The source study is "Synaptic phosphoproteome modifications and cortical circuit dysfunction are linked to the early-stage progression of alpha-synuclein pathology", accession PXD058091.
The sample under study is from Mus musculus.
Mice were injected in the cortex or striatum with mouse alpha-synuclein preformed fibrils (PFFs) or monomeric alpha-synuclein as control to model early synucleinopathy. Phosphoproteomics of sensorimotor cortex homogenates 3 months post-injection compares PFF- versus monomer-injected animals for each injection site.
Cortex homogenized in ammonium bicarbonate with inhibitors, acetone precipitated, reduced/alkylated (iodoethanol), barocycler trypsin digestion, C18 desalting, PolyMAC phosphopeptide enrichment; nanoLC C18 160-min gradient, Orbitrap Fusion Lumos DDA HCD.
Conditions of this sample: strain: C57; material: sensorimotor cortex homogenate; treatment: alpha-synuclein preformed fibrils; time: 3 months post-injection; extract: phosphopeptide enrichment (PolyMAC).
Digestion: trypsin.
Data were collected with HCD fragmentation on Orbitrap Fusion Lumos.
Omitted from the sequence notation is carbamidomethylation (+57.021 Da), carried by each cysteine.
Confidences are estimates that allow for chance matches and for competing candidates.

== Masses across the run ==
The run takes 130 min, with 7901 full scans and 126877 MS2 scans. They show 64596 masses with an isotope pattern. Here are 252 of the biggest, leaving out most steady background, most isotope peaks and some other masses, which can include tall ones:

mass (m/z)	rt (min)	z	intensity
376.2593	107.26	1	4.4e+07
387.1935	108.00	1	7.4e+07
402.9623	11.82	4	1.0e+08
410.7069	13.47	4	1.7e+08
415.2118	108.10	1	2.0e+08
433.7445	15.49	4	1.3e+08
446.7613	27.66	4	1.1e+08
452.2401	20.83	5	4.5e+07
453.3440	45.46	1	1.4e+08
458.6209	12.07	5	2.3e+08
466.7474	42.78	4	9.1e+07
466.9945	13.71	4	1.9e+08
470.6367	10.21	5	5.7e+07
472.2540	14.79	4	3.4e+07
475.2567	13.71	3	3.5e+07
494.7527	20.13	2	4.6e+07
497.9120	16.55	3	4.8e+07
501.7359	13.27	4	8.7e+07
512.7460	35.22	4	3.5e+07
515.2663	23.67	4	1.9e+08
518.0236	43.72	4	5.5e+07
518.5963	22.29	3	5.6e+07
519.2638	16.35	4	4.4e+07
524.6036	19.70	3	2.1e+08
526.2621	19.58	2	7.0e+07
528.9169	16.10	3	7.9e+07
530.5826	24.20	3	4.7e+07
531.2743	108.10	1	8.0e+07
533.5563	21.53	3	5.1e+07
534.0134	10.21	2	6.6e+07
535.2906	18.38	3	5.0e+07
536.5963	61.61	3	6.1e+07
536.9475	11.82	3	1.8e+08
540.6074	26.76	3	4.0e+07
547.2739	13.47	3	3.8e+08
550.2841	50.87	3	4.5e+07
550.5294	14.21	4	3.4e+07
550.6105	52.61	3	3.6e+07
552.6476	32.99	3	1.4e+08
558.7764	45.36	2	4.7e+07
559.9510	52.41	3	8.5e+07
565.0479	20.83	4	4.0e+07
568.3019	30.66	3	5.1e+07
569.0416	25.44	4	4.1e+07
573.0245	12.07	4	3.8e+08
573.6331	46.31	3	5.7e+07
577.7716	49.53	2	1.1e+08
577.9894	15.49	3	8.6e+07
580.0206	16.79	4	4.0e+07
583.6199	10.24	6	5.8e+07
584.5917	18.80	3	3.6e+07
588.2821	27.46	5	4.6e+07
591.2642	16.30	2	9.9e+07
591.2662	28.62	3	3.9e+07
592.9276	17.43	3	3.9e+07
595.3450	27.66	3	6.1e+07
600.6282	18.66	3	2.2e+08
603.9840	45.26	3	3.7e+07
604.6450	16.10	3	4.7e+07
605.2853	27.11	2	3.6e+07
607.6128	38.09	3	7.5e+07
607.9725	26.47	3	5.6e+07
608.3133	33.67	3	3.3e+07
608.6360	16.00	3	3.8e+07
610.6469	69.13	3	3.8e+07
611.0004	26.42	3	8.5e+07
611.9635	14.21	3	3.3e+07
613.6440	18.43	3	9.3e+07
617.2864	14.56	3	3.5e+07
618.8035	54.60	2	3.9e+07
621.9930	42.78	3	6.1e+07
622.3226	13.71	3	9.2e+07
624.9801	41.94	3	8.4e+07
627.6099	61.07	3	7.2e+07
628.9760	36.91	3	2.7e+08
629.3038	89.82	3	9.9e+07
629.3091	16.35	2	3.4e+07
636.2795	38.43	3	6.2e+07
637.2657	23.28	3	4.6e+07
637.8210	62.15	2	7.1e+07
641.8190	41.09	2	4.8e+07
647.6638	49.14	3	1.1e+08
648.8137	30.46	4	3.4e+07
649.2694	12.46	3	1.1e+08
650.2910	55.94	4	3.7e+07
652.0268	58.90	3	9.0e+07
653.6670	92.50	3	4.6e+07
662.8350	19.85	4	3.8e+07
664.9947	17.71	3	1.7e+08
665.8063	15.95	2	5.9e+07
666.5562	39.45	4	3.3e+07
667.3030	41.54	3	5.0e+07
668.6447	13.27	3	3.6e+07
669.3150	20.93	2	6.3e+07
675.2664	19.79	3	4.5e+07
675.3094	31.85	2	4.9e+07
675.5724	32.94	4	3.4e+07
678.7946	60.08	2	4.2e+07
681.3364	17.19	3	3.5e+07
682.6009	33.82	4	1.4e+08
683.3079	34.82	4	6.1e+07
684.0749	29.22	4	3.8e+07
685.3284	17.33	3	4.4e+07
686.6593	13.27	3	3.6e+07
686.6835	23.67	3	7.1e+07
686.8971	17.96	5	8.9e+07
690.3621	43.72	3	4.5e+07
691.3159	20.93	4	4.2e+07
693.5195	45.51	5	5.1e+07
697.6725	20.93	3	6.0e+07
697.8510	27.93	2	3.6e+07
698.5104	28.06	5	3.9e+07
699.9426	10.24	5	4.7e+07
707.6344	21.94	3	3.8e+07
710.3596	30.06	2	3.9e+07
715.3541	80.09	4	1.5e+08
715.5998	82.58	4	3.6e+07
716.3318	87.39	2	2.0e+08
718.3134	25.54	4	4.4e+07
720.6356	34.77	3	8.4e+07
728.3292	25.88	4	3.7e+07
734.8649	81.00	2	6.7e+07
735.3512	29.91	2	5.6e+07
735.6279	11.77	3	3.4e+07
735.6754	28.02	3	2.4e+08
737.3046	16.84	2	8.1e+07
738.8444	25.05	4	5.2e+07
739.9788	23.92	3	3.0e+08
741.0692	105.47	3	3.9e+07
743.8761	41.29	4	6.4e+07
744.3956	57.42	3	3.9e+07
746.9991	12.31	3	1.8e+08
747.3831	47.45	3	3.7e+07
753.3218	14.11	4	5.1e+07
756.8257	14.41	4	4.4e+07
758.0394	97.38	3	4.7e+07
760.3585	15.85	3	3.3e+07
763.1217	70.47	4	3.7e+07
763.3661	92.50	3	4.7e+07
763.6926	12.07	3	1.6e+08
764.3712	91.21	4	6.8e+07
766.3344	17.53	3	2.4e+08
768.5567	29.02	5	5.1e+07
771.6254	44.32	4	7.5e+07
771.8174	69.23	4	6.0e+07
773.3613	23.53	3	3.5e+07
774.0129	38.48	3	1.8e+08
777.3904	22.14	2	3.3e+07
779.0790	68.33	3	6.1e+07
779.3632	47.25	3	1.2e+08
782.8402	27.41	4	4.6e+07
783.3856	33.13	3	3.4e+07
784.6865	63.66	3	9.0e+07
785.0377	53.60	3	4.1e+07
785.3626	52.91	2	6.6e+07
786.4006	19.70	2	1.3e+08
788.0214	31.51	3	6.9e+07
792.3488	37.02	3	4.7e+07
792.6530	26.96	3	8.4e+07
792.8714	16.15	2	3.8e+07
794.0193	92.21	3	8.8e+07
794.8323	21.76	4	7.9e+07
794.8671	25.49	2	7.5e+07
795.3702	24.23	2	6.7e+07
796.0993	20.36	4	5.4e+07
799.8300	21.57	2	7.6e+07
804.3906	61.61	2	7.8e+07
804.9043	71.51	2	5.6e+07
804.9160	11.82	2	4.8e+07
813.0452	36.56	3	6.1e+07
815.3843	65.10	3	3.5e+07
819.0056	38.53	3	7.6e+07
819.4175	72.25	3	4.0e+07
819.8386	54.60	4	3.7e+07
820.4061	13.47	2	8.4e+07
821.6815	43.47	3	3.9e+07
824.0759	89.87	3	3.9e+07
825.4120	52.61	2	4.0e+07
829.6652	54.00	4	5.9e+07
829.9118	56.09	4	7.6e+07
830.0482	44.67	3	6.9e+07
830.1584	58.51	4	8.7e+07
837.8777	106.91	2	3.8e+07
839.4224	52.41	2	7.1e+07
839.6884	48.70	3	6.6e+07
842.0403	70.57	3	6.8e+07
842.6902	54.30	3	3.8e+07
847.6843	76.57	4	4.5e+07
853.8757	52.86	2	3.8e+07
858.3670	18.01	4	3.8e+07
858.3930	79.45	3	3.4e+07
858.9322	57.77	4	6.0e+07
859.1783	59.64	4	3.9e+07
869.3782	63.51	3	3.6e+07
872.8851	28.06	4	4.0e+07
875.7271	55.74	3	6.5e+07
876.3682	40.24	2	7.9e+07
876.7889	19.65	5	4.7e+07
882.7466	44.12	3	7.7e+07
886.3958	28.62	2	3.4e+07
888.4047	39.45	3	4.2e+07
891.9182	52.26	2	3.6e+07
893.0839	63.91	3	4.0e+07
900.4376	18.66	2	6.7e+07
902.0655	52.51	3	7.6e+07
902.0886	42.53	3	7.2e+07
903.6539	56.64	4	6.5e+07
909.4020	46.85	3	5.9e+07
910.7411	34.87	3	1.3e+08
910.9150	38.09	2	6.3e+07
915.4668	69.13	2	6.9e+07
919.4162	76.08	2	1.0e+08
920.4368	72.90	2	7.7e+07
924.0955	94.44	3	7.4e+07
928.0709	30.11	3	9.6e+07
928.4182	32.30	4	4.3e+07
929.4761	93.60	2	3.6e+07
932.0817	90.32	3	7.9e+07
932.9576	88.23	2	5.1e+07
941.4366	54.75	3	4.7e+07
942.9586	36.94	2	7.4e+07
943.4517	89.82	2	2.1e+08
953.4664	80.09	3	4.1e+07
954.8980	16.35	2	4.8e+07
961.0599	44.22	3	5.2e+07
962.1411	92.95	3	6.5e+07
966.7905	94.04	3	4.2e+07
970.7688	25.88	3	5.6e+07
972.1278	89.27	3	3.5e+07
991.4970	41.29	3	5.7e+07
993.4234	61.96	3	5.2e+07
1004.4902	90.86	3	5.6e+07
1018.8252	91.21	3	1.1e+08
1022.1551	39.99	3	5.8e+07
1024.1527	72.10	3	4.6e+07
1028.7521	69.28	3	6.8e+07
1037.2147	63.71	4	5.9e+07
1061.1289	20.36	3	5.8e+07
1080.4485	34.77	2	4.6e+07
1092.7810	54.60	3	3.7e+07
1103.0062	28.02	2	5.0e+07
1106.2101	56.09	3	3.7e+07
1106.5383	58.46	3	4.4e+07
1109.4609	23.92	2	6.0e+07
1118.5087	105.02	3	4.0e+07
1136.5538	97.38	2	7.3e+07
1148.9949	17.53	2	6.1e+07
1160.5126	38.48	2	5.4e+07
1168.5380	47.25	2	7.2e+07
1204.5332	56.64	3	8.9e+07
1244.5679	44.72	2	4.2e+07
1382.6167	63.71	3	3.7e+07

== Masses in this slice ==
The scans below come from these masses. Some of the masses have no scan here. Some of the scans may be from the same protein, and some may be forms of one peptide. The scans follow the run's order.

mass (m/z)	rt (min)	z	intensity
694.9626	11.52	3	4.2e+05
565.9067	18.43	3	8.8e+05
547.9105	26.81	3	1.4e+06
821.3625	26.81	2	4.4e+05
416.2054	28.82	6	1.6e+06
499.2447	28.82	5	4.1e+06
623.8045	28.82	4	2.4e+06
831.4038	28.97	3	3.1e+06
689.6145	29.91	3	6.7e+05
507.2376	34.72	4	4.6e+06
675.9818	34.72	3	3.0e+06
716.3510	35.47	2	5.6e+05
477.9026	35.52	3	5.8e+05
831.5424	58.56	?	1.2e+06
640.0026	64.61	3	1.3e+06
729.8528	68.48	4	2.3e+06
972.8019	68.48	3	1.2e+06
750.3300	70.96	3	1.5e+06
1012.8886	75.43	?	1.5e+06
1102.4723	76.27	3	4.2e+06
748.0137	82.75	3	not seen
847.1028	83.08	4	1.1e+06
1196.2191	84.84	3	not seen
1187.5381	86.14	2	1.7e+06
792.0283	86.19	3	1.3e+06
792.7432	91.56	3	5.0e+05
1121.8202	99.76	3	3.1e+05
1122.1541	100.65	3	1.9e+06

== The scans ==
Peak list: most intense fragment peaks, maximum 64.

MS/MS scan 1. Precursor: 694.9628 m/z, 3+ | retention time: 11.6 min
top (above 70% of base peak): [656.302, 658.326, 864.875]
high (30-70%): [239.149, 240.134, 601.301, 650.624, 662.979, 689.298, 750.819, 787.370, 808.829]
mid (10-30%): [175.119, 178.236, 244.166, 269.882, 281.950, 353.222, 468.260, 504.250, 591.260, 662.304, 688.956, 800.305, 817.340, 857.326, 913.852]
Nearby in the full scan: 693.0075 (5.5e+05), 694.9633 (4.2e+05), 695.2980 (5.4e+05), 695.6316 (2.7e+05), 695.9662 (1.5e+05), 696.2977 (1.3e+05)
Best candidate: QKIDDRDS[Phospho]EEEGPSNQR, probability 99%
From: ATP-dependent RNA helicase DDX54 (Ddx54, Q8K4L0)
Ion assignments: 175.119 = y1 +R | 504.250 = y4 +SNQ | 601.301 = y5 +P | 658.326 = y6 +G | 787.370 = y7 +E | 857.326 = y14 2+ | 913.852 = y15 2+ +I | 750.819 = y13-H3PO4 2+ | 864.875 = y15-H3PO4 2+ | 239.149 = b2-H2O | 240.134 = b2-NH3 | 353.222 = b3-NH3 | 662.304 = precursor-H3PO4 3+ | 688.956 = precursor-H2O 3+ | 689.298 = precursor-NH3 3+

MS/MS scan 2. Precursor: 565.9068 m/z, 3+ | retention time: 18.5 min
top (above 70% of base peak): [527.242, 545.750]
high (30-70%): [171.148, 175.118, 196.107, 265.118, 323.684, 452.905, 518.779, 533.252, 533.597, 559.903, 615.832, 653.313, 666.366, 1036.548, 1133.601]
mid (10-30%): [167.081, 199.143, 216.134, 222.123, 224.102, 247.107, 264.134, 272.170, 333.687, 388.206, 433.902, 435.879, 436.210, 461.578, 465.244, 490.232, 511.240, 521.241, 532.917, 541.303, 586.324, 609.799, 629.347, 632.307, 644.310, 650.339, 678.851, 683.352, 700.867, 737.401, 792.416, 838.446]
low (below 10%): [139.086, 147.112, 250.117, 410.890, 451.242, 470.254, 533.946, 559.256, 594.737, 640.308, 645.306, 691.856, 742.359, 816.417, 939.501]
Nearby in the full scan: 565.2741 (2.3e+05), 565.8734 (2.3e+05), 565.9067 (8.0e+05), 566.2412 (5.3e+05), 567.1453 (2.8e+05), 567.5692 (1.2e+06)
Best candidate: EYSKS[Phospho]MDESRLDR, probability 99%
From: Ras/Rap GTPase-activating protein SynGAP (Syngap1, F6SEU4)
Ion assignments: 175.118 = y1 +R | 323.684 = y5 2+ | 388.206 = y6 2+ +E | 511.240 = y8 2+ +MD | 594.737 = y9 2+ +S[Phospho] | 545.750 = y9-H3PO4 2+ | 609.799 = y10-H3PO4 2+ | 653.313 = y11-H3PO4 2+ | 490.232 = b4-H2O | 265.118 = a2 | 559.903 = precursor-H2O 3+

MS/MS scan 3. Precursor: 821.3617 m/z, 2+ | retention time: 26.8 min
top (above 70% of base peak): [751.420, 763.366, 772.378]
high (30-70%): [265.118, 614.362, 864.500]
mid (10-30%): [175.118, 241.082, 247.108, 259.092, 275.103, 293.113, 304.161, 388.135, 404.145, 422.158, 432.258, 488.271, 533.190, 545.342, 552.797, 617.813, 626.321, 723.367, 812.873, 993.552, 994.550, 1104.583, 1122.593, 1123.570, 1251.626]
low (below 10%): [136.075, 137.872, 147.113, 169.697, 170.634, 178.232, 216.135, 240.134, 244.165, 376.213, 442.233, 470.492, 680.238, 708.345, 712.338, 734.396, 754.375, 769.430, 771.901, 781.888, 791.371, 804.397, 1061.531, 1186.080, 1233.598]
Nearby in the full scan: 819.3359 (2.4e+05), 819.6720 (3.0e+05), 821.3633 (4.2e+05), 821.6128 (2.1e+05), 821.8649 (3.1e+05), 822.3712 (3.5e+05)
Best candidate: EYEEEIHS[Phospho]LKER, probability 99%
From: Ras/Rap GTPase-activating protein SynGAP (Syngap1, F6SEU4)
Ion assignments: 175.118 = y1 +R | 304.161 = y2 +E | 432.258 = y3 +K | 545.342 = y4 +L | 712.338 = y5 +S[Phospho] | 293.113 = b2 +EY | 422.158 = b3 +E | 680.238 = b5 +EE | 614.362 = y5-H3PO4 | 751.420 = y6-H3PO4 | 376.213 = y6-H3PO4 2+ | 864.500 = y7-H3PO4 | 993.552 = y8-H3PO4 | 1122.593 = y9-H3PO4 | 1251.626 = y10-H3PO4 | 626.321 = y10-H3PO4 2+ | 275.103 = b2-H2O | 404.145 = b3-H2O | 533.190 = b4-H2O | 265.118 = a2 | 772.378 = precursor-H3PO4 2+ | 241.082 = internal EE-H2O | 259.092 = internal EE | 388.135 = internal EEE | 136.075 = Y immonium | 994.550 = y8-H3PO4 iso1

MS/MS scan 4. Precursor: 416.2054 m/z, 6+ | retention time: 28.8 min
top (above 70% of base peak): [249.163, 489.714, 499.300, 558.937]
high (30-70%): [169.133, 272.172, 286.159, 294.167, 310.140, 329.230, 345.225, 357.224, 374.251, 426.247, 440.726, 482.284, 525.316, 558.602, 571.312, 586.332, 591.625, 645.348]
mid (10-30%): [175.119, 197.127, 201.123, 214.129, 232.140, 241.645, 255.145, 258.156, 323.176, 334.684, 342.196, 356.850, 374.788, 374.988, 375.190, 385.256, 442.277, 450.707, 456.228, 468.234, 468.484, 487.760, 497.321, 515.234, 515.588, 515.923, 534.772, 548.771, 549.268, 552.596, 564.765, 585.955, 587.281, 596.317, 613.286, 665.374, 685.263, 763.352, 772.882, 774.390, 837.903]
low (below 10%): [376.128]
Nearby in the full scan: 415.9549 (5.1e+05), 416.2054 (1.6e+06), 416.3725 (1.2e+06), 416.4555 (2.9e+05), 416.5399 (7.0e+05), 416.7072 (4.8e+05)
Best candidate: RTVS[Phospho]VPVEGRPHGEHEYHLGR, probability 99%
From: Ras/Rap GTPase-activating protein SynGAP (Syngap1, F6SEU4)
Ion assignments: 175.119 = y1 +R | 232.140 = y2 +G | 345.225 = y3 +L | 482.284 = y4 +H | 241.645 = y4 2+ | 645.348 = y5 +Y | 323.176 = y5 2+ | 774.390 = y6 +E | 456.228 = y7 2+ +H | 772.882 = y13 2+ | 515.588 = y13 3+ | 558.602 = y14 3+ +E | 591.625 = y15 3+ +V | 258.156 = b2 +RT | 357.224 = b3 +V | 214.129 = y2-H2O | 426.247 = b4-H3PO4 | 525.316 = b5-H3PO4 | 329.230 = a3 | 515.923 = y13 3+ iso1 | 558.937 = y14 3+ iso1

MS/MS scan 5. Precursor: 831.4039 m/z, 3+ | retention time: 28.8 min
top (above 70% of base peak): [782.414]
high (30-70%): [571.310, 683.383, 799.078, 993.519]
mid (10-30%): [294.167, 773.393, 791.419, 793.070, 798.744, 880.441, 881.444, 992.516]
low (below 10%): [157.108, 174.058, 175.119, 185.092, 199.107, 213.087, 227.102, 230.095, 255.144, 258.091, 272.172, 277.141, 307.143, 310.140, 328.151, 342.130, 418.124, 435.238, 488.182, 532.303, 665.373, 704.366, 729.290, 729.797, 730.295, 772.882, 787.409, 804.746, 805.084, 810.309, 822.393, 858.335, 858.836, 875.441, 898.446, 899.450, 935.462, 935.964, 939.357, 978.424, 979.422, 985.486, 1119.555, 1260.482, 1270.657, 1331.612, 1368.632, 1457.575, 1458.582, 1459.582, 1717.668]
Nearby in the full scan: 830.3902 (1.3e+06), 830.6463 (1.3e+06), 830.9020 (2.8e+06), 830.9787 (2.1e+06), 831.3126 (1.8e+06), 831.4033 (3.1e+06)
Best candidate: RTVS[Phospho]VPVEGRPHGEHEYHLGR, probability 50% or RT[Phospho]VSVPVEGRPHGEHEYHLGR, probability 40%
From: Ras/Rap GTPase-activating protein SynGAP (Syngap1, F6SEU4)
Ion assignments under the best match: 175.119 = y1 +R | 1331.612 = y11 | 772.882 = y13 2+ +GR | 935.462 = y16 2+ +PVE | 157.108 = y1-H2O | 1119.555 = y20-H3PO4 2+ | 532.303 = b10-H3PO4 2+ | 875.441 = b16-H3PO4 2+ | 798.744 = precursor-H3PO4 3+ | 799.078 = precursor-H3PO4 3+ iso1 | 935.964 = y16 2+ iso1

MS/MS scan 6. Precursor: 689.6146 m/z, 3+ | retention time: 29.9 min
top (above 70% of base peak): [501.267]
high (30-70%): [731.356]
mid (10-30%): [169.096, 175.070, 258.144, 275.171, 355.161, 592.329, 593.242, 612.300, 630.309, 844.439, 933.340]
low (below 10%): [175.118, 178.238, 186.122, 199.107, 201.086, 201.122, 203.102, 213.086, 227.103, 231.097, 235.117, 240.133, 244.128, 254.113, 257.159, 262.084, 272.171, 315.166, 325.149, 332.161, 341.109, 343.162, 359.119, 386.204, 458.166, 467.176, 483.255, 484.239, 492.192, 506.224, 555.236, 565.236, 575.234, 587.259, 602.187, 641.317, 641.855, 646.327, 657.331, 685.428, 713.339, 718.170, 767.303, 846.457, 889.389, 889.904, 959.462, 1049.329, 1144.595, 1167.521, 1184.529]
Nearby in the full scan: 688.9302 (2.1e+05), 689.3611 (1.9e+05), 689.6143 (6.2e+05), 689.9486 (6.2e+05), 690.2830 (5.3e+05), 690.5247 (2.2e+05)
Best candidate: SSPAYCTS[Phospho]SSDITEPEQK, probability 45% or SSPAYCTSS[Phospho]SDITEPEQK, probability 30% or SSPAYCTSSS[Phospho]DITEPEQK, probability 15%
From: Ras/Rap GTPase-activating protein SynGAP (Syngap1, F6SEU4)
Ion assignments under the best match: 275.171 = y2 +QK | 501.267 = y4 +PE | 630.309 = y5 +E | 731.356 = y6 +T | 844.439 = y7 +I | 959.462 = y8 +D | 175.070 = b2 +SS | 343.162 = b4 +PA | 506.224 = b5 +Y | 767.303 = b7 +CT | 257.159 = y2-H2O | 258.144 = y2-NH3 | 386.204 = y3-H2O | 483.255 = y4-H2O | 484.239 = y4-NH3 | 612.300 = y5-H2O | 713.339 = y6-H2O | 254.113 = b3-H2O | 325.149 = b4-H2O | 244.128 = a3 | 315.166 = a4 | 169.096 = internal PA | 199.107 = internal EP-CO | 203.102 = internal TE-CO | 213.086 = internal TE-H2O | 227.103 = internal EP | 231.097 = internal TE | 262.084 = internal CT | 332.161 = internal PAY | 355.161 = internal PEQ | 492.192 = internal PAYC | 593.242 = internal PAYCT

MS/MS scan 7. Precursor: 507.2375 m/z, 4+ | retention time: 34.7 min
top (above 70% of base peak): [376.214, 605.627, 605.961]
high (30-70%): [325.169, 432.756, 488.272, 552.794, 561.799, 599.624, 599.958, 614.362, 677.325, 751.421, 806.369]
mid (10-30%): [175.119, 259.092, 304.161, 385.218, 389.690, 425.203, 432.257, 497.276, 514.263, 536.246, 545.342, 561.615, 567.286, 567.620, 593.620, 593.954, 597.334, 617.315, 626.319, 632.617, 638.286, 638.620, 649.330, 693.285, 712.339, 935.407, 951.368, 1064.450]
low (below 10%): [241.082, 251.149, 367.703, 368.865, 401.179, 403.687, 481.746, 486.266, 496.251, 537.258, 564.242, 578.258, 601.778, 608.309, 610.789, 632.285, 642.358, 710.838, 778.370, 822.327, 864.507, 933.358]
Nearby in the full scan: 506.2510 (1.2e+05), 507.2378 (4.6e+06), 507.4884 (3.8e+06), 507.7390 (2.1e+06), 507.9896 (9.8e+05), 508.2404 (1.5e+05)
Compared with scan 3, this peptide measures about 384.21 Da heavier. Shared peaks include scan 3's y1, y2, y3, y4 and y5. Shifted by that mass: that scan's b2 to 677.325 (b5 here), b3 to 806.369 (b6 here), b5 to 1064.450 (b8 here).
Best candidate: LDREYEEEIHS[Phospho]LKER, probability 99%
From: a variant or close relative of Ras/Rap GTPase-activating protein SynGAP (Syngap1, F6SEU4)
Ion assignments: 175.119 = y1 +R | 304.161 = y2 +E | 432.257 = y3 +K | 545.342 = y4 +L | 712.339 = y5 +S[Phospho] | 425.203 = y6 2+ +H | 481.746 = y7 2+ +I | 610.789 = y9 2+ +EE | 638.286 = y14 3+ | 385.218 = b3 +LDR | 514.263 = b4 +E | 677.325 = b5 +Y | 806.369 = b6 +E | 403.687 = b6 2+ | 935.407 = b7 +E | 1064.450 = b8 +E | 614.362 = y5-H3PO4 | 751.421 = y6-H3PO4 | 376.214 = y6-H3PO4 2+ | 864.507 = y7-H3PO4 | 432.756 = y7-H3PO4 2+ | 497.276 = y8-H3PO4 2+ | 537.258 = y8-H2O 2+ | 561.799 = y9-H3PO4 2+ | 601.778 = y9-H2O 2+ | 626.319 = y10-H3PO4 2+ | 496.251 = b4-H2O | 486.266 = a4 | 649.330 = a5 | 778.370 = a6 | 241.082 = internal EE-H2O | 251.149 = internal IH | 259.092 = internal EE | 401.179 = internal DRE | 564.242 = internal DREY | 578.258 = internal REYE | 638.620 = y14 3+ iso1

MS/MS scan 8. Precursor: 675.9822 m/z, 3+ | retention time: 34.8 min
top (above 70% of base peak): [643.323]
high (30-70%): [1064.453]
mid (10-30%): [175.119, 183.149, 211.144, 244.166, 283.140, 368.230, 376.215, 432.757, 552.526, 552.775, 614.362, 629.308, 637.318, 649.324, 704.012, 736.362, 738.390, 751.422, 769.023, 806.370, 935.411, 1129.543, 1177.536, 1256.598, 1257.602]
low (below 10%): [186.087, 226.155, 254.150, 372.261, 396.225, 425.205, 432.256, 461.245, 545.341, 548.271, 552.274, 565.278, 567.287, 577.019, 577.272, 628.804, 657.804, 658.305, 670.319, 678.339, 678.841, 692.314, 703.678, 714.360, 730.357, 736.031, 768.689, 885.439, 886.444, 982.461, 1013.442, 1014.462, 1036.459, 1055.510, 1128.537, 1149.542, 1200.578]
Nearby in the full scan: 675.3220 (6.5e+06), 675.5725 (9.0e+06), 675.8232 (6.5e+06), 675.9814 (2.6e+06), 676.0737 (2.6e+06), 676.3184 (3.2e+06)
Same neutral mass as scan 7, in a different charge state and at about the same time. Recurring here: scan 7's b6, b7, b8, y1, y3, y4 and y6 2+.
Best candidate: LDREYEEEIHS[Phospho]LKER, probability 99%
From: a variant or close relative of Ras/Rap GTPase-activating protein SynGAP (Syngap1, F6SEU4)
Ion assignments: 175.119 = y1 +R | 432.256 = y3 +KE | 545.341 = y4 +L | 425.205 = y6 2+ +HS[Phospho] | 806.370 = b6 | 935.411 = b7 +E | 1064.453 = b8 +E | 1177.536 = b9 +I | 657.804 = b10 2+ +H | 614.362 = y5-H3PO4 | 751.422 = y6-H3PO4 | 376.215 = y6-H3PO4 2+ | 432.757 = y7-H3PO4 2+ | 692.314 = b11-H3PO4 2+ | 1036.459 = a8 | 1149.542 = a9 | 643.323 = precursor-H3PO4 3+ | 658.305 = b10 2+ iso1

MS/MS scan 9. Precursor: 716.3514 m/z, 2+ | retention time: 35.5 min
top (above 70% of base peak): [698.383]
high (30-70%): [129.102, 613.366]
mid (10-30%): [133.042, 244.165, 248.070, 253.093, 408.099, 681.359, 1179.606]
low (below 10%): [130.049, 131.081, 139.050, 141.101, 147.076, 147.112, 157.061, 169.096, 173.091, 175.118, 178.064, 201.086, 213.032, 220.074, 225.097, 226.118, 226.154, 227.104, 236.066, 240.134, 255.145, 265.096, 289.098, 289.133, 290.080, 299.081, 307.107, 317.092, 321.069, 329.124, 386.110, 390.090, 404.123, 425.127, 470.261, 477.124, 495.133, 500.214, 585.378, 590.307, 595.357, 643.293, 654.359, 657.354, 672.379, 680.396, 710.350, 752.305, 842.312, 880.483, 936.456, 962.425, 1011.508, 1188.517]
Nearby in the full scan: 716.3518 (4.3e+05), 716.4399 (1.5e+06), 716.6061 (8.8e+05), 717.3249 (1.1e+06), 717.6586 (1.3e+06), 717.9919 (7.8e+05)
Best candidate: DHPAMAEPLPEPK, probability 99%
From: Ras/Rap GTPase-activating protein SynGAP (Syngap1, F6SEU4)
Ion assignments: 147.112 = y1 +K | 244.165 = y2 +P | 470.261 = y4 +PE | 680.396 = y6 +PL | 880.483 = y8 +AE | 1011.508 = y9 +M | 1179.606 = y11 +PA | 590.307 = y11 2+ | 253.093 = b2 +DH | 752.305 = b7 | 962.425 = b9 +PL | 1188.517 = b11 +PE | 643.293 = b12 2+ +P | 129.102 = y1-H2O | 226.154 = y2-H2O | 225.097 = a2 | 500.214 = internal PAMAE

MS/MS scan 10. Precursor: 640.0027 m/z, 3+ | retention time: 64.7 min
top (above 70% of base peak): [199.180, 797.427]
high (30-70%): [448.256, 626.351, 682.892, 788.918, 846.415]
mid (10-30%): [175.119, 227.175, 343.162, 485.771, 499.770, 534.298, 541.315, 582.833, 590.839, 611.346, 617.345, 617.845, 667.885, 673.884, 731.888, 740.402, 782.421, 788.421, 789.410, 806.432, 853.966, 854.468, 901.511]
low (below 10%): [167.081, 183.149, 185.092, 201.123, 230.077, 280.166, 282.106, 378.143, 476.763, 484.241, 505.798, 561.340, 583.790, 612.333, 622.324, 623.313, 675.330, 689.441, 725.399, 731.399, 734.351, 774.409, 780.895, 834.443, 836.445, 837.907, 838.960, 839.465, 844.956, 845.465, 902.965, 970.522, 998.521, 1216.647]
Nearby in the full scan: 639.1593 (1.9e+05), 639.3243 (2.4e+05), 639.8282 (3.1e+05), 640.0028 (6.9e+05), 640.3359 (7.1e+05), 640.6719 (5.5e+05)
Best candidate: LLNDIST[Phospho]ALRNPNIQR, probability 85% or LLNDIS[Phospho]TALRNPNIQR, probability 10%
From: Ras/Rap GTPase-activating protein SynGAP (Syngap1, F6SEU4)
Ion assignments under the best match: 175.119 = y1 +R | 505.798 = y8 2+ | 541.315 = y9 2+ +A | 675.330 = y11 2+ +ST[Phospho] | 731.888 = y12 2+ +I | 846.415 = y14 2+ +ND | 902.965 = y15 2+ +L | 227.175 = b2 +LL | 582.833 = y10-H3PO4 2+ | 623.313 = y10-NH3 2+ | 626.351 = y11-H3PO4 2+ | 682.892 = y12-H3PO4 2+ | 740.402 = y13-H3PO4 2+ | 797.427 = y14-H3PO4 2+ | 837.907 = y14-NH3 2+ | 853.966 = y15-H3PO4 2+ | 199.180 = a2 | 201.123 = internal IS | 230.077 = internal ND | 343.162 = internal LND | 854.468 = y15-H3PO4 2+ iso1

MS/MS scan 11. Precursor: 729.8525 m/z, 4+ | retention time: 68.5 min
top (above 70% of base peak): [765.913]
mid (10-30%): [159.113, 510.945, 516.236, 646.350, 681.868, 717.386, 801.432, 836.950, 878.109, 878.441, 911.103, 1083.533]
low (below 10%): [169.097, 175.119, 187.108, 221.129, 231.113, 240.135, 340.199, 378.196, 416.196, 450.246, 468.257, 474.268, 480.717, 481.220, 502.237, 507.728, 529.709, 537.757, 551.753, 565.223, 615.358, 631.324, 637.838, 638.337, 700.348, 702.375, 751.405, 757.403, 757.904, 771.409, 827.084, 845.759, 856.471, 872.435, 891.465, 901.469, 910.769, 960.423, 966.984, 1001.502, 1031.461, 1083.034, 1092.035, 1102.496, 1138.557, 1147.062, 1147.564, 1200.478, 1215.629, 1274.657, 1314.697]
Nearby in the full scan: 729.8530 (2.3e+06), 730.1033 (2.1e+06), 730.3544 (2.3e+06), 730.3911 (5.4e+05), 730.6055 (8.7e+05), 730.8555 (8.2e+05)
Best candidate: SVPGGKQYS[Phospho]MEAAPAAPFRPSQGFLSR, probability 99%
From: Ras/Rap GTPase-activating protein SynGAP (Syngap1, F6SEU4)
Ion assignments: 175.119 = y1 +R | 891.465 = y8 | 646.350 = y11 2+ +PFR | 681.868 = y12 2+ +A | 717.386 = y13 2+ +A | 765.913 = y14 2+ +P | 510.945 = y14 3+ | 801.432 = y15 2+ +A | 836.950 = y16 2+ +A | 901.469 = y17 2+ +E | 966.984 = y18 2+ +M | 910.769 = y25 3+ | 187.108 = b2 +SV | 1274.657 = y11-NH3 | 637.838 = y11-NH3 2+ | 757.403 = y14-NH3 2+ | 1001.502 = y19-H3PO4 2+ | 1083.034 = y20-H3PO4 2+ | 1147.062 = y21-H3PO4 2+ | 169.097 = b2-H2O | 159.113 = a2 | 240.135 = internal AAP | 340.199 = internal PGGK | 468.257 = internal PGGKQ | 631.324 = internal PGGKQY | 638.337 = y11-NH3 2+ iso1 | 757.904 = y14-NH3 2+ iso1 | 911.103 = y25 3+ iso1 | 1083.533 = y20-H3PO4 2+ iso1 | 1147.564 = y21-H3PO4 2+ iso1

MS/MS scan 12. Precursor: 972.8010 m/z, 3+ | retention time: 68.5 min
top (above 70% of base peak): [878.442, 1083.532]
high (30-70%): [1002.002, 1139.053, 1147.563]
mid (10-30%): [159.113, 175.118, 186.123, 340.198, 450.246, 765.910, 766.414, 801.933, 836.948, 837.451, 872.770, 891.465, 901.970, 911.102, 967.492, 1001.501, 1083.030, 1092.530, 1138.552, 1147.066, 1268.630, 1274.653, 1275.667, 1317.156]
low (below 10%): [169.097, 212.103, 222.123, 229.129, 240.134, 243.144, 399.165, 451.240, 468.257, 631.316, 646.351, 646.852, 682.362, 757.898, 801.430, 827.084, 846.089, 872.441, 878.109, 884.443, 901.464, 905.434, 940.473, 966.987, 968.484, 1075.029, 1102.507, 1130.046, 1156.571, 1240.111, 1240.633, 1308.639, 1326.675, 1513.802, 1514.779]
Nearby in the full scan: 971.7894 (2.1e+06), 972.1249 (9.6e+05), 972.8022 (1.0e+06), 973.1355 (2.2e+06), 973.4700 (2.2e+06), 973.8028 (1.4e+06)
Same neutral mass as scan 11, in a different charge state and at about the same time. The peaks in common include that scan's y1, y8, y11 2+, y14 2+, y15 2+, y16 2+, y17 2+ and y18 2+.
Best candidate: SVPGGKQYS[Phospho]MEAAPAAPFRPSQGFLSR, probability 90%
From: Ras/Rap GTPase-activating protein SynGAP (Syngap1, F6SEU4)
Ion assignments: 175.118 = y1 +R | 891.465 = y8 | 646.351 = y11 2+ +PFR | 765.910 = y14 2+ +PAA | 801.430 = y15 2+ +A | 836.948 = y16 2+ +A | 901.464 = y17 2+ +E | 966.987 = y18 2+ +M | 1274.653 = y11-NH3 | 1513.802 = y14-NH3 | 1001.501 = y19-H3PO4 2+ | 1083.030 = y20-H3PO4 2+ | 1147.066 = y21-H3PO4 2+ | 169.097 = b2-H2O | 159.113 = a2 | 646.852 = y11 2+ iso1 | 766.414 = y14 2+ iso1 | 801.933 = y15 2+ iso1 | 837.451 = y16 2+ iso1 | 901.970 = y17 2+ iso1 | 1002.002 = y19-H3PO4 2+ iso1 | 1275.667 = y11-NH3 iso1

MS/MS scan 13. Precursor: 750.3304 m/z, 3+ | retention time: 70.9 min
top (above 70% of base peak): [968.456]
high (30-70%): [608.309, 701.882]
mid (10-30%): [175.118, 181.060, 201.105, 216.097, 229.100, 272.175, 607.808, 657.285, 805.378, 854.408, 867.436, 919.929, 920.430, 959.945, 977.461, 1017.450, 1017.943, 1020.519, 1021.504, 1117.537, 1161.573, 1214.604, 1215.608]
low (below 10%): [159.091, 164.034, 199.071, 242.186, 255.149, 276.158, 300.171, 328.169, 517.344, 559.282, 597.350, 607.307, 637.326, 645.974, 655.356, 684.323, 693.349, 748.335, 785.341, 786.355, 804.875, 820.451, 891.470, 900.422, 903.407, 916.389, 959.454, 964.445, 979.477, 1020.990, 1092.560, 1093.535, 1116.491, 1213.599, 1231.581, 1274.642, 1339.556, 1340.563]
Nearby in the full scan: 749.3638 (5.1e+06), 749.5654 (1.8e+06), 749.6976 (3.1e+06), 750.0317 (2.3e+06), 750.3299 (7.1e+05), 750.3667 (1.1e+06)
Best candidate: SQPMVLRGPS[Phospho]AEMQGYMMR, probability 99%
From: Ras/Rap GTPase-activating protein SynGAP (Syngap1, F6SEU4)
Ion assignments: 175.118 = y1 +R | 657.285 = y5 | 785.341 = y6 +Q | 916.389 = y7 +M | 903.407 = y15 2+ | 1017.450 = y17 2+ +PM | 216.097 = b2 +SQ | 1339.556 = y12-H3PO4 | 748.335 = y13-H3PO4 2+ | 804.875 = y14-H3PO4 2+ | 854.408 = y15-H3PO4 2+ | 919.929 = y16-H3PO4 2+ | 968.456 = y17-H3PO4 2+ | 199.071 = b2-NH3 | 1116.491 = b10-NH3 | 328.169 = internal PMV | 597.350 = internal PMVLR | 805.378 = y14-H3PO4 2+ iso1 | 920.430 = y16-H3PO4 2+ iso1 | 1017.943 = y17 2+ iso1 | 1340.563 = y12-H3PO4 iso1

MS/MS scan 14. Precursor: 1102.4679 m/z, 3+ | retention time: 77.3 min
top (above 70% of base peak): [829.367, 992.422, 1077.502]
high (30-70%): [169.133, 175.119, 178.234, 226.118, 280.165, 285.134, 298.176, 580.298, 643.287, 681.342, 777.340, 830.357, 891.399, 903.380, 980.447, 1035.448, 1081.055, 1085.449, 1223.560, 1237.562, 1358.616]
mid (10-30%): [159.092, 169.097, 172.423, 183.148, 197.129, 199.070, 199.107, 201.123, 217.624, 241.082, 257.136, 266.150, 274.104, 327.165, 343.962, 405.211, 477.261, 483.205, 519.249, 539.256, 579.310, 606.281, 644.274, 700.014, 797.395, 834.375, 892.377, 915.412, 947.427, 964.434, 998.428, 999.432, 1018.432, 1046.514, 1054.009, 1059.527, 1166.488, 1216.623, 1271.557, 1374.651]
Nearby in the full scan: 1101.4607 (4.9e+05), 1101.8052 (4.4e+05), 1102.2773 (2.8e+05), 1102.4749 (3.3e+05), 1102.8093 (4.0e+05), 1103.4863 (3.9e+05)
Best candidate: HFTEQWYPVT[Phospho]LPTGSGGSGGMGSGGGGGSGGGSGGK, probability 30% or HFTEQWYPVTLPTGSGGS[Phospho]GGMGSGGGGGSGGGSGGK, probability 25% or HFTEQWYPVTLPTGS[Phospho]GGSGGMGSGGGGGSGGGSGGK, probability 20% or HFTEQWYPVTLPT[Phospho]GSGGSGGMGSGGGGGSGGGSGGK, probability 15%
From: Ras/Rap GTPase-activating protein SynGAP (Syngap1, F6SEU4)
Ion assignments under the best match: 405.211 = y5 | 519.249 = y7 +GG | 606.281 = y8 +S | 777.340 = y11 +GGG | 834.375 = y12 +G | 891.399 = y13 +G | 1035.448 = y15 +GS | 1166.488 = y16 +M | 285.134 = b2 +HF | 643.287 = b5 +TEQ | 829.367 = b6 +W | 992.422 = b7 +Y | 1018.432 = y15-NH3 | 903.380 = y25-H2O 2+ | 964.434 = b18-H3PO4 2+ | 257.136 = a2 | 159.092 = W immonium

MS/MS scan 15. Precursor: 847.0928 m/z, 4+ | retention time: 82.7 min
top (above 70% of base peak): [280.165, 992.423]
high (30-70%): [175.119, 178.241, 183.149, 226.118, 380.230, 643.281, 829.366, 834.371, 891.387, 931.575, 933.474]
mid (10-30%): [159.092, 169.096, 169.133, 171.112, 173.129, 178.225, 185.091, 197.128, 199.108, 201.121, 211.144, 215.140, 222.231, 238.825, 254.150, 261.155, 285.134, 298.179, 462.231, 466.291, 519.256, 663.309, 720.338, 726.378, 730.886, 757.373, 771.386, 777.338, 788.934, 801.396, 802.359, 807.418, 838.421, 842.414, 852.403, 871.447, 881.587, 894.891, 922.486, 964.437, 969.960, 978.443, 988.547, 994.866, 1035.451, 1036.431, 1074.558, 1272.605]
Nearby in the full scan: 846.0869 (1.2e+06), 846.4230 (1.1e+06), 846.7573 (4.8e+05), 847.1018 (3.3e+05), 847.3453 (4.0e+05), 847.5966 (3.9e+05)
Best candidate: HFTEQWYPVT[Phospho]LPTGS[Phospho]GGSGGMGSGGGGGSGGGSGGK, probability 25% or HFTEQWYPVT[Phospho]LPTGSGGS[Phospho]GGMGSGGGGGSGGGSGGK, probability 25% or HFTEQWYPVT[Phospho]LPT[Phospho]GSGGSGGMGSGGGGGSGGGSGGK, probability 15% or HFTEQWYPVTLPTGS[Phospho]GGS[Phospho]GGMGSGGGGGSGGGSGGK, probability 10%
From: Ras/Rap GTPase-activating protein SynGAP (Syngap1, F6SEU4), if the peptide is right
Ion assignments under the best match: 261.155 = y3 +GGK | 462.231 = y6 +GGS | 519.256 = y7 +G | 663.309 = y9 +GS | 720.338 = y10 +G | 777.338 = y11 +G | 834.371 = y12 +G | 891.387 = y13 +G | 978.443 = y14 +S | 1035.451 = y15 +G | 285.134 = b2 +HF | 643.281 = b5 +TEQ | 829.366 = b6 +W | 992.423 = b7 +Y | 964.437 = a7 | 159.092 = W immonium

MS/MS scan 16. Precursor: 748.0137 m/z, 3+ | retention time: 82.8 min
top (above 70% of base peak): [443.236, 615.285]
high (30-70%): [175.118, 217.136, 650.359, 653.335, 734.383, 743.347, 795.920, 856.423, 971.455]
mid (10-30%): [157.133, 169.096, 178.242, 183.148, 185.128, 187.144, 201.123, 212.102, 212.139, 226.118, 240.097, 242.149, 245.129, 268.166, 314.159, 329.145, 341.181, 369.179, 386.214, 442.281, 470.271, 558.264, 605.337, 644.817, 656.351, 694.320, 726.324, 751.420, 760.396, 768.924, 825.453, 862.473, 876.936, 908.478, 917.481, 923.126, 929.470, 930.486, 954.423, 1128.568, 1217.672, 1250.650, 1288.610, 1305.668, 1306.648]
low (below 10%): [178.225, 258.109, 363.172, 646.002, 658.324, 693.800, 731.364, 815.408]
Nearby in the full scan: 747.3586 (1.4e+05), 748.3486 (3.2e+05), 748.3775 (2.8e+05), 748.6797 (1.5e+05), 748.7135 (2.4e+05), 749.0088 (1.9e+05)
Best candidate: MLSVN[Deamidated]KSVS[Phospho]MLDLQGDGPGGR, probability 90%
From: Ras/Rap GTPase-activating protein SynGAP (Syngap1, F6SEU4)
Ion assignments: 175.118 = y1 +R | 386.214 = y4 +PGG | 443.236 = y5 +G | 558.264 = y6 +D | 615.285 = y7 +G | 743.347 = y8 +Q | 856.423 = y9 +L | 971.455 = y10 +D | 245.129 = b2 +ML | 693.800 = b12 2+ | 726.324 = y8-NH3 | 363.172 = y8-H2O 2+ | 954.423 = y10-NH3 | 314.159 = b3-H2O | 656.351 = b6-H2O | 929.470 = b9-H3PO4 | 1288.610 = b12-H3PO4 | 644.817 = b12-H3PO4 2+ | 217.136 = a2 | 201.123 = internal LS | 212.102 = internal GPG | 242.149 = internal LQ

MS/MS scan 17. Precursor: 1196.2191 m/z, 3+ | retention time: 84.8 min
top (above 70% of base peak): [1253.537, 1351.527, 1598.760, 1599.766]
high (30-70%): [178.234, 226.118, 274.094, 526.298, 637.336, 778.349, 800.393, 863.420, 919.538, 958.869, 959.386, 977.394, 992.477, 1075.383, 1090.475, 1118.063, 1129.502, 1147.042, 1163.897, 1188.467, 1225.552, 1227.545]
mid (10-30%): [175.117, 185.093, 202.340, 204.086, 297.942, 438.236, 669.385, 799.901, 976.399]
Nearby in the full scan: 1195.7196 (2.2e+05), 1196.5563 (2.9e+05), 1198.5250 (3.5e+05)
Best candidate: RSES[Phospho]YQEDIYPPTAAAQPSLTAHEWLSGMNR isolated at M+1, probability 45% or RS[Phospho]ESYQEDIYPPTAAAQPSLTAHEWLSGMNR isolated at M+1, probability 40%
From: Coronin-2A (Coro2a, Q8C0P5)
Ion assignments under the best match: 175.117 = y1 +R | 863.420 = y7 | 992.477 = y8 +E | 1129.502 = y9 +H | 1598.760 = y14 | 799.901 = y14 2+ | 1118.063 = y21 2+ | 1075.383 = b8 | 1188.467 = b9 +I | 1351.527 = b10 +Y | 977.394 = b8-H3PO4 | 1090.475 = b9-H3PO4 | 1253.537 = b10-H3PO4 | 185.093 = internal PS | 226.118 = internal QP | 438.236 = internal PPTAA | 1599.766 = y14 iso1

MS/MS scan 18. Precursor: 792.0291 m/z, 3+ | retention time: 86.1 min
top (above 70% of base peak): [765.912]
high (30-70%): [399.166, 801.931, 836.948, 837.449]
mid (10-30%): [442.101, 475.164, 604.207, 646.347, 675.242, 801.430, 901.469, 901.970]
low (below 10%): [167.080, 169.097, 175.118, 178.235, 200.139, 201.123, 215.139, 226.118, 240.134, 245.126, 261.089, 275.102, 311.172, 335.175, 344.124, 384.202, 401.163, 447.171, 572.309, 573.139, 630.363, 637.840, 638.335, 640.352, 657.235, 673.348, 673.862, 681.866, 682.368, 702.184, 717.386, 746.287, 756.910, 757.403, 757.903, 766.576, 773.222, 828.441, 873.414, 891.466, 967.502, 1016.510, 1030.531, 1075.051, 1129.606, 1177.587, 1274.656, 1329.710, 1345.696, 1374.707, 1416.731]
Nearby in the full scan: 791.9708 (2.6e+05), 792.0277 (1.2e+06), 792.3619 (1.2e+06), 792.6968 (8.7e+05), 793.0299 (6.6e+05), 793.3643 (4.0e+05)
Against scan 11, this peptide measures about 542.32 Da lighter. Recurring here: scan 11's y8, y11 2+, y12 2+, y13 2+, y14 2+, y15 2+, y16 2+ and y17 2+.
Best candidate: [Gln->pyro-Glu]-QYS[Phospho]MEAAPAAPFRPSQGFLSR, probability 99%
From: Ras/Rap GTPase-activating protein SynGAP (Syngap1, F6SEU4)
Ion assignments: 175.118 = y1 +R | 891.466 = y8 | 646.347 = y11 2+ +PFR | 681.866 = y12 2+ +A | 717.386 = y13 2+ +A | 765.912 = y14 2+ +P | 801.430 = y15 2+ +A | 836.948 = y16 2+ +A | 901.469 = y17 2+ +E | 275.102 = b2 +[Gln->pyro-Glu]-QY | 442.101 = b3 +S[Phospho] | 573.139 = b4 +M | 702.184 = b5 +E | 773.222 = b6 +A | 245.126 = y2-NH3 | 1274.656 = y11-NH3 | 637.840 = y11-NH3 2+ | 1345.696 = y12-NH3 | 673.348 = y12-NH3 2+ | 1416.731 = y13-NH3 | 756.910 = y14-H2O 2+ | 757.403 = y14-NH3 2+ | 828.441 = y16-NH3 2+ | 344.124 = b3-H3PO4 | 475.164 = b4-H3PO4 | 604.207 = b5-H3PO4 | 675.242 = b6-H3PO4 | 746.287 = b7-H3PO4 | 169.097 = internal AP | 201.123 = internal LS | 240.134 = internal AAP | 261.089 = internal ME | 311.172 = internal AAPA | 640.352 = internal PAAPFR | 638.335 = y11-NH3 2+ iso1 | 682.368 = y12 2+ iso1 | 757.903 = y14-NH3 2+ iso1 | 801.931 = y15 2+ iso1 | 837.449 = y16 2+ iso1 | 901.970 = y17 2+ iso1

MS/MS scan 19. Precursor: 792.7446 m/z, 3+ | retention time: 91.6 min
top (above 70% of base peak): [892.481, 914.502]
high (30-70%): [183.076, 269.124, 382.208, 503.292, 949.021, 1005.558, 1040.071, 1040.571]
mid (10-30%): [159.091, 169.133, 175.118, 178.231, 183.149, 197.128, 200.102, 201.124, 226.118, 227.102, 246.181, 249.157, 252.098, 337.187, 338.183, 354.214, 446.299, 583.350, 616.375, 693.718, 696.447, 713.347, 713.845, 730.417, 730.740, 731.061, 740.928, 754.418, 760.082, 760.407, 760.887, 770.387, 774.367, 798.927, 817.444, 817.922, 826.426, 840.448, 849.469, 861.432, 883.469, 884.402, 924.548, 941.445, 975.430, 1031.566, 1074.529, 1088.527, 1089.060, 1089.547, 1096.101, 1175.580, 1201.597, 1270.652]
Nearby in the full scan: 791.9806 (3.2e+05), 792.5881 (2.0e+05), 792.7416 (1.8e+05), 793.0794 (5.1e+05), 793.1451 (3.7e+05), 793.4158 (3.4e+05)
Best candidate: AQS[Phospho]LLSTDREASIDILHSIVK, probability 99%
From: 26S proteasome non-ATPase regulatory subunit 11 (Psmd11, Q8BG32)
Ion assignments: 246.181 = y2 +VK | 446.299 = y4 +SI | 583.350 = y5 +H | 696.447 = y6 +L | 924.548 = y8 +DI | 740.928 = y13 2+ | 892.481 = y16 2+ +STD | 949.021 = y17 2+ +L | 1005.558 = y18 2+ +L | 1089.060 = y19 2+ +S[Phospho] | 200.102 = b2 +AQ | 840.448 = y15-NH3 2+ | 883.469 = y16-H2O 2+ | 1040.071 = y19-H3PO4 2+ | 183.076 = b2-NH3 | 269.124 = b3-H3PO4 | 382.208 = b4-H3PO4 | 760.082 = precursor-H3PO4 3+ | 338.183 = internal LHS | 1040.571 = y19-H3PO4 2+ iso1
Apparently also in the isolation window: SKNYEFMWNPHLGYILTCPSNLGTGLR (4+, m/z 792.89): 175.118 = y1 | 503.292 = y5 | 616.375 = y6 | 730.417 = y7 | 914.502 = y9 | 1074.529 = y10 | 1175.580 = y11

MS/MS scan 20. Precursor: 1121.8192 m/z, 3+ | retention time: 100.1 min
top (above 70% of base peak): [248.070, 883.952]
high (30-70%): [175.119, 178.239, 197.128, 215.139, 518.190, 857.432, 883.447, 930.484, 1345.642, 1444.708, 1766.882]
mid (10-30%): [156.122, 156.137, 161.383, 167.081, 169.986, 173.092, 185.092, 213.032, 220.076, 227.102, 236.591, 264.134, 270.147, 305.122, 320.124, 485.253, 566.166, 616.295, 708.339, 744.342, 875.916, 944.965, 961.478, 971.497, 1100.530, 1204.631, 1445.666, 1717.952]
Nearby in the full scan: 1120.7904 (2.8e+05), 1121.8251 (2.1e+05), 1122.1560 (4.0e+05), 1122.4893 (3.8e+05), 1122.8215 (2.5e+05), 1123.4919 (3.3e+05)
Best candidate: SCLT[Phospho]NGFDVFECSPPKTEN[Deamidated]ELLQMFYR, probability 50% or SCLT[Phospho]N[Deamidated]GFDVFECSPPKTENELLQMFYR, probability 25% or SCLTNGFDVFECS[Phospho]PPKTENELLQMFYR isolated at M+1, probability 10%
From: Coronin-2A (Coro2a, Q8C0P5)
Ion assignments under the best match: 175.119 = y1 +R | 485.253 = y3 +FY | 616.295 = y4 +M | 744.342 = y5 +Q | 857.432 = y6 +L | 1766.882 = y14 | 883.952 = y14 2+ | 248.070 = b2 +SC | 1345.642 = y22-H2O 2+ | 220.076 = a2 | 320.124 = internal GFD

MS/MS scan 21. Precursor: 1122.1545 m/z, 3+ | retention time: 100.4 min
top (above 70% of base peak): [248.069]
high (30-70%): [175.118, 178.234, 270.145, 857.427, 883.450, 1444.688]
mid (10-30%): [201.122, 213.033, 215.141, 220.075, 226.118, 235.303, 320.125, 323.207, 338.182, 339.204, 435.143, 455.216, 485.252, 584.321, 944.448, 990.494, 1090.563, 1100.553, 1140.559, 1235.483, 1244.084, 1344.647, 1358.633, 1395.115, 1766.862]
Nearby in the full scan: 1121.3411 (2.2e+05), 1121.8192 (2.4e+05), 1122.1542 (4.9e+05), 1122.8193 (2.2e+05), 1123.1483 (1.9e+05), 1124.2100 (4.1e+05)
Best candidate: SCLT[Phospho]N[Deamidated]GFDVFECSPPKTENELLQMFYR isolated at M+1, probability 30% or SCLTNGFDVFECS[Phospho]PPKTENELLQMFYR isolated at M+2, probability 20%
From: Coronin-2A (Coro2a, Q8C0P5), if the peptide is right
Ion assignments under the best match: 175.118 = y1 +R | 338.182 = y2 +Y | 485.252 = y3 +F | 857.427 = y6 +LQM | 883.450 = y14 2+ | 248.069 = b2 +SC | 220.075 = a2 | 320.125 = internal N[Deamidated]GF | 323.207 = internal PPK

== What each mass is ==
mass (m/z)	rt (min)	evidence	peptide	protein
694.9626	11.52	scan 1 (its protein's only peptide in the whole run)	QKIDDRDS[Phospho]EEEGPSNQR	Ddx54 (rests on one peptide)
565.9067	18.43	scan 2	EYSKS[Phospho]MDESRLDR	Syngap1
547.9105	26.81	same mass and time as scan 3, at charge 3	EYEEEIHS[Phospho]LKER	Syngap1
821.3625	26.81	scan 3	EYEEEIHS[Phospho]LKER	Syngap1
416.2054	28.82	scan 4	RTVS[Phospho]VPVEGRPHGEHEYHLGR	Syngap1
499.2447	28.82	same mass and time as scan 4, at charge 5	RTVS[Phospho]VPVEGRPHGEHEYHLGR	Syngap1
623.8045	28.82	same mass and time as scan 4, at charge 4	RTVS[Phospho]VPVEGRPHGEHEYHLGR	Syngap1
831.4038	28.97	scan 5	RTVS[Phospho]VPVEGRPHGEHEYHLGR (site uncertain)	Syngap1
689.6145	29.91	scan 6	SSPAYCTS[Phospho]SSDITEPEQK (site uncertain)	Syngap1
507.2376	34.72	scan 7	LDREYEEEIHS[Phospho]LKER	a variant or close relative of Syngap1
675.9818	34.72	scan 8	LDREYEEEIHS[Phospho]LKER	a variant or close relative of Syngap1
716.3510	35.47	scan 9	DHPAMAEPLPEPK	Syngap1
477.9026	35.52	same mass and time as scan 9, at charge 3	DHPAMAEPLPEPK	Syngap1
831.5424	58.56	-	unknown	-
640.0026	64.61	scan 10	LLNDIST[Phospho]ALRNPNIQR (site uncertain)	Syngap1
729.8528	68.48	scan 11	SVPGGKQYS[Phospho]MEAAPAAPFRPSQGFLSR	Syngap1
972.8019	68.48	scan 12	SVPGGKQYS[Phospho]MEAAPAAPFRPSQGFLSR	Syngap1
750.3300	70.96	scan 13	SQPMVLRGPS[Phospho]AEMQGYMMR	Syngap1
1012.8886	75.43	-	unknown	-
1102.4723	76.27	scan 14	HFTEQWYPVT[Phospho]LPTGSGGSGGMGSGGGGGSGGGSGGK (site uncertain)	Syngap1
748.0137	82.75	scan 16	MLSVN[Deamidated]KSVS[Phospho]MLDLQGDGPGGR	Syngap1
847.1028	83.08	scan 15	HFTEQWYPVT[Phospho]LPTGS[Phospho]GGSGGMGSGGGGGSGGGSGGK (only a guess)	Syngap1, if the peptide is right
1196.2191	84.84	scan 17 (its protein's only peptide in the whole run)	RSES[Phospho]YQEDIYPPTAAAQPSLTAHEWLSGMNR isolated at M+1 (site uncertain)	Coro2a (rests on one peptide)
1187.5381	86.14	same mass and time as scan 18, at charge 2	[Gln->pyro-Glu]-QYS[Phospho]MEAAPAAPFRPSQGFLSR	Syngap1
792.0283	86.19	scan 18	[Gln->pyro-Glu]-QYS[Phospho]MEAAPAAPFRPSQGFLSR	Syngap1
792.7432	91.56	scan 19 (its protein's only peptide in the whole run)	AQS[Phospho]LLSTDREASIDILHSIVK	Psmd11 (rests on one peptide)
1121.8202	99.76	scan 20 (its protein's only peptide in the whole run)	SCLT[Phospho]NGFDVFECSPPKTEN[Deamidated]ELLQMFYR (modification uncertain)	Coro2a (rests on one peptide)
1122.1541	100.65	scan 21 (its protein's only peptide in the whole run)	SCLT[Phospho]N[Deamidated]GFDVFECSPPKTENELLQMFYR isolated at M+1 (only a guess)	Coro2a, if the peptide is right (rests on one peptide)

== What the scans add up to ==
- Scans 2, 3, 4, 5, 6, 7, 8, 9, 10, 11, 12, 13, 14, 16 and 18: 12 peptides of Ras/Rap GTPase-activating protein SynGAP (Syngap1, F6SEU4) or of its close relatives. Scan 15 may belong here too.
- Scans 17 and 20: 2 peptides of Coronin-2A (Coro2a, Q8C0P5). These scans cover residues 360-390 and 462-488 of its 524 residues. Scan 21 may belong here too.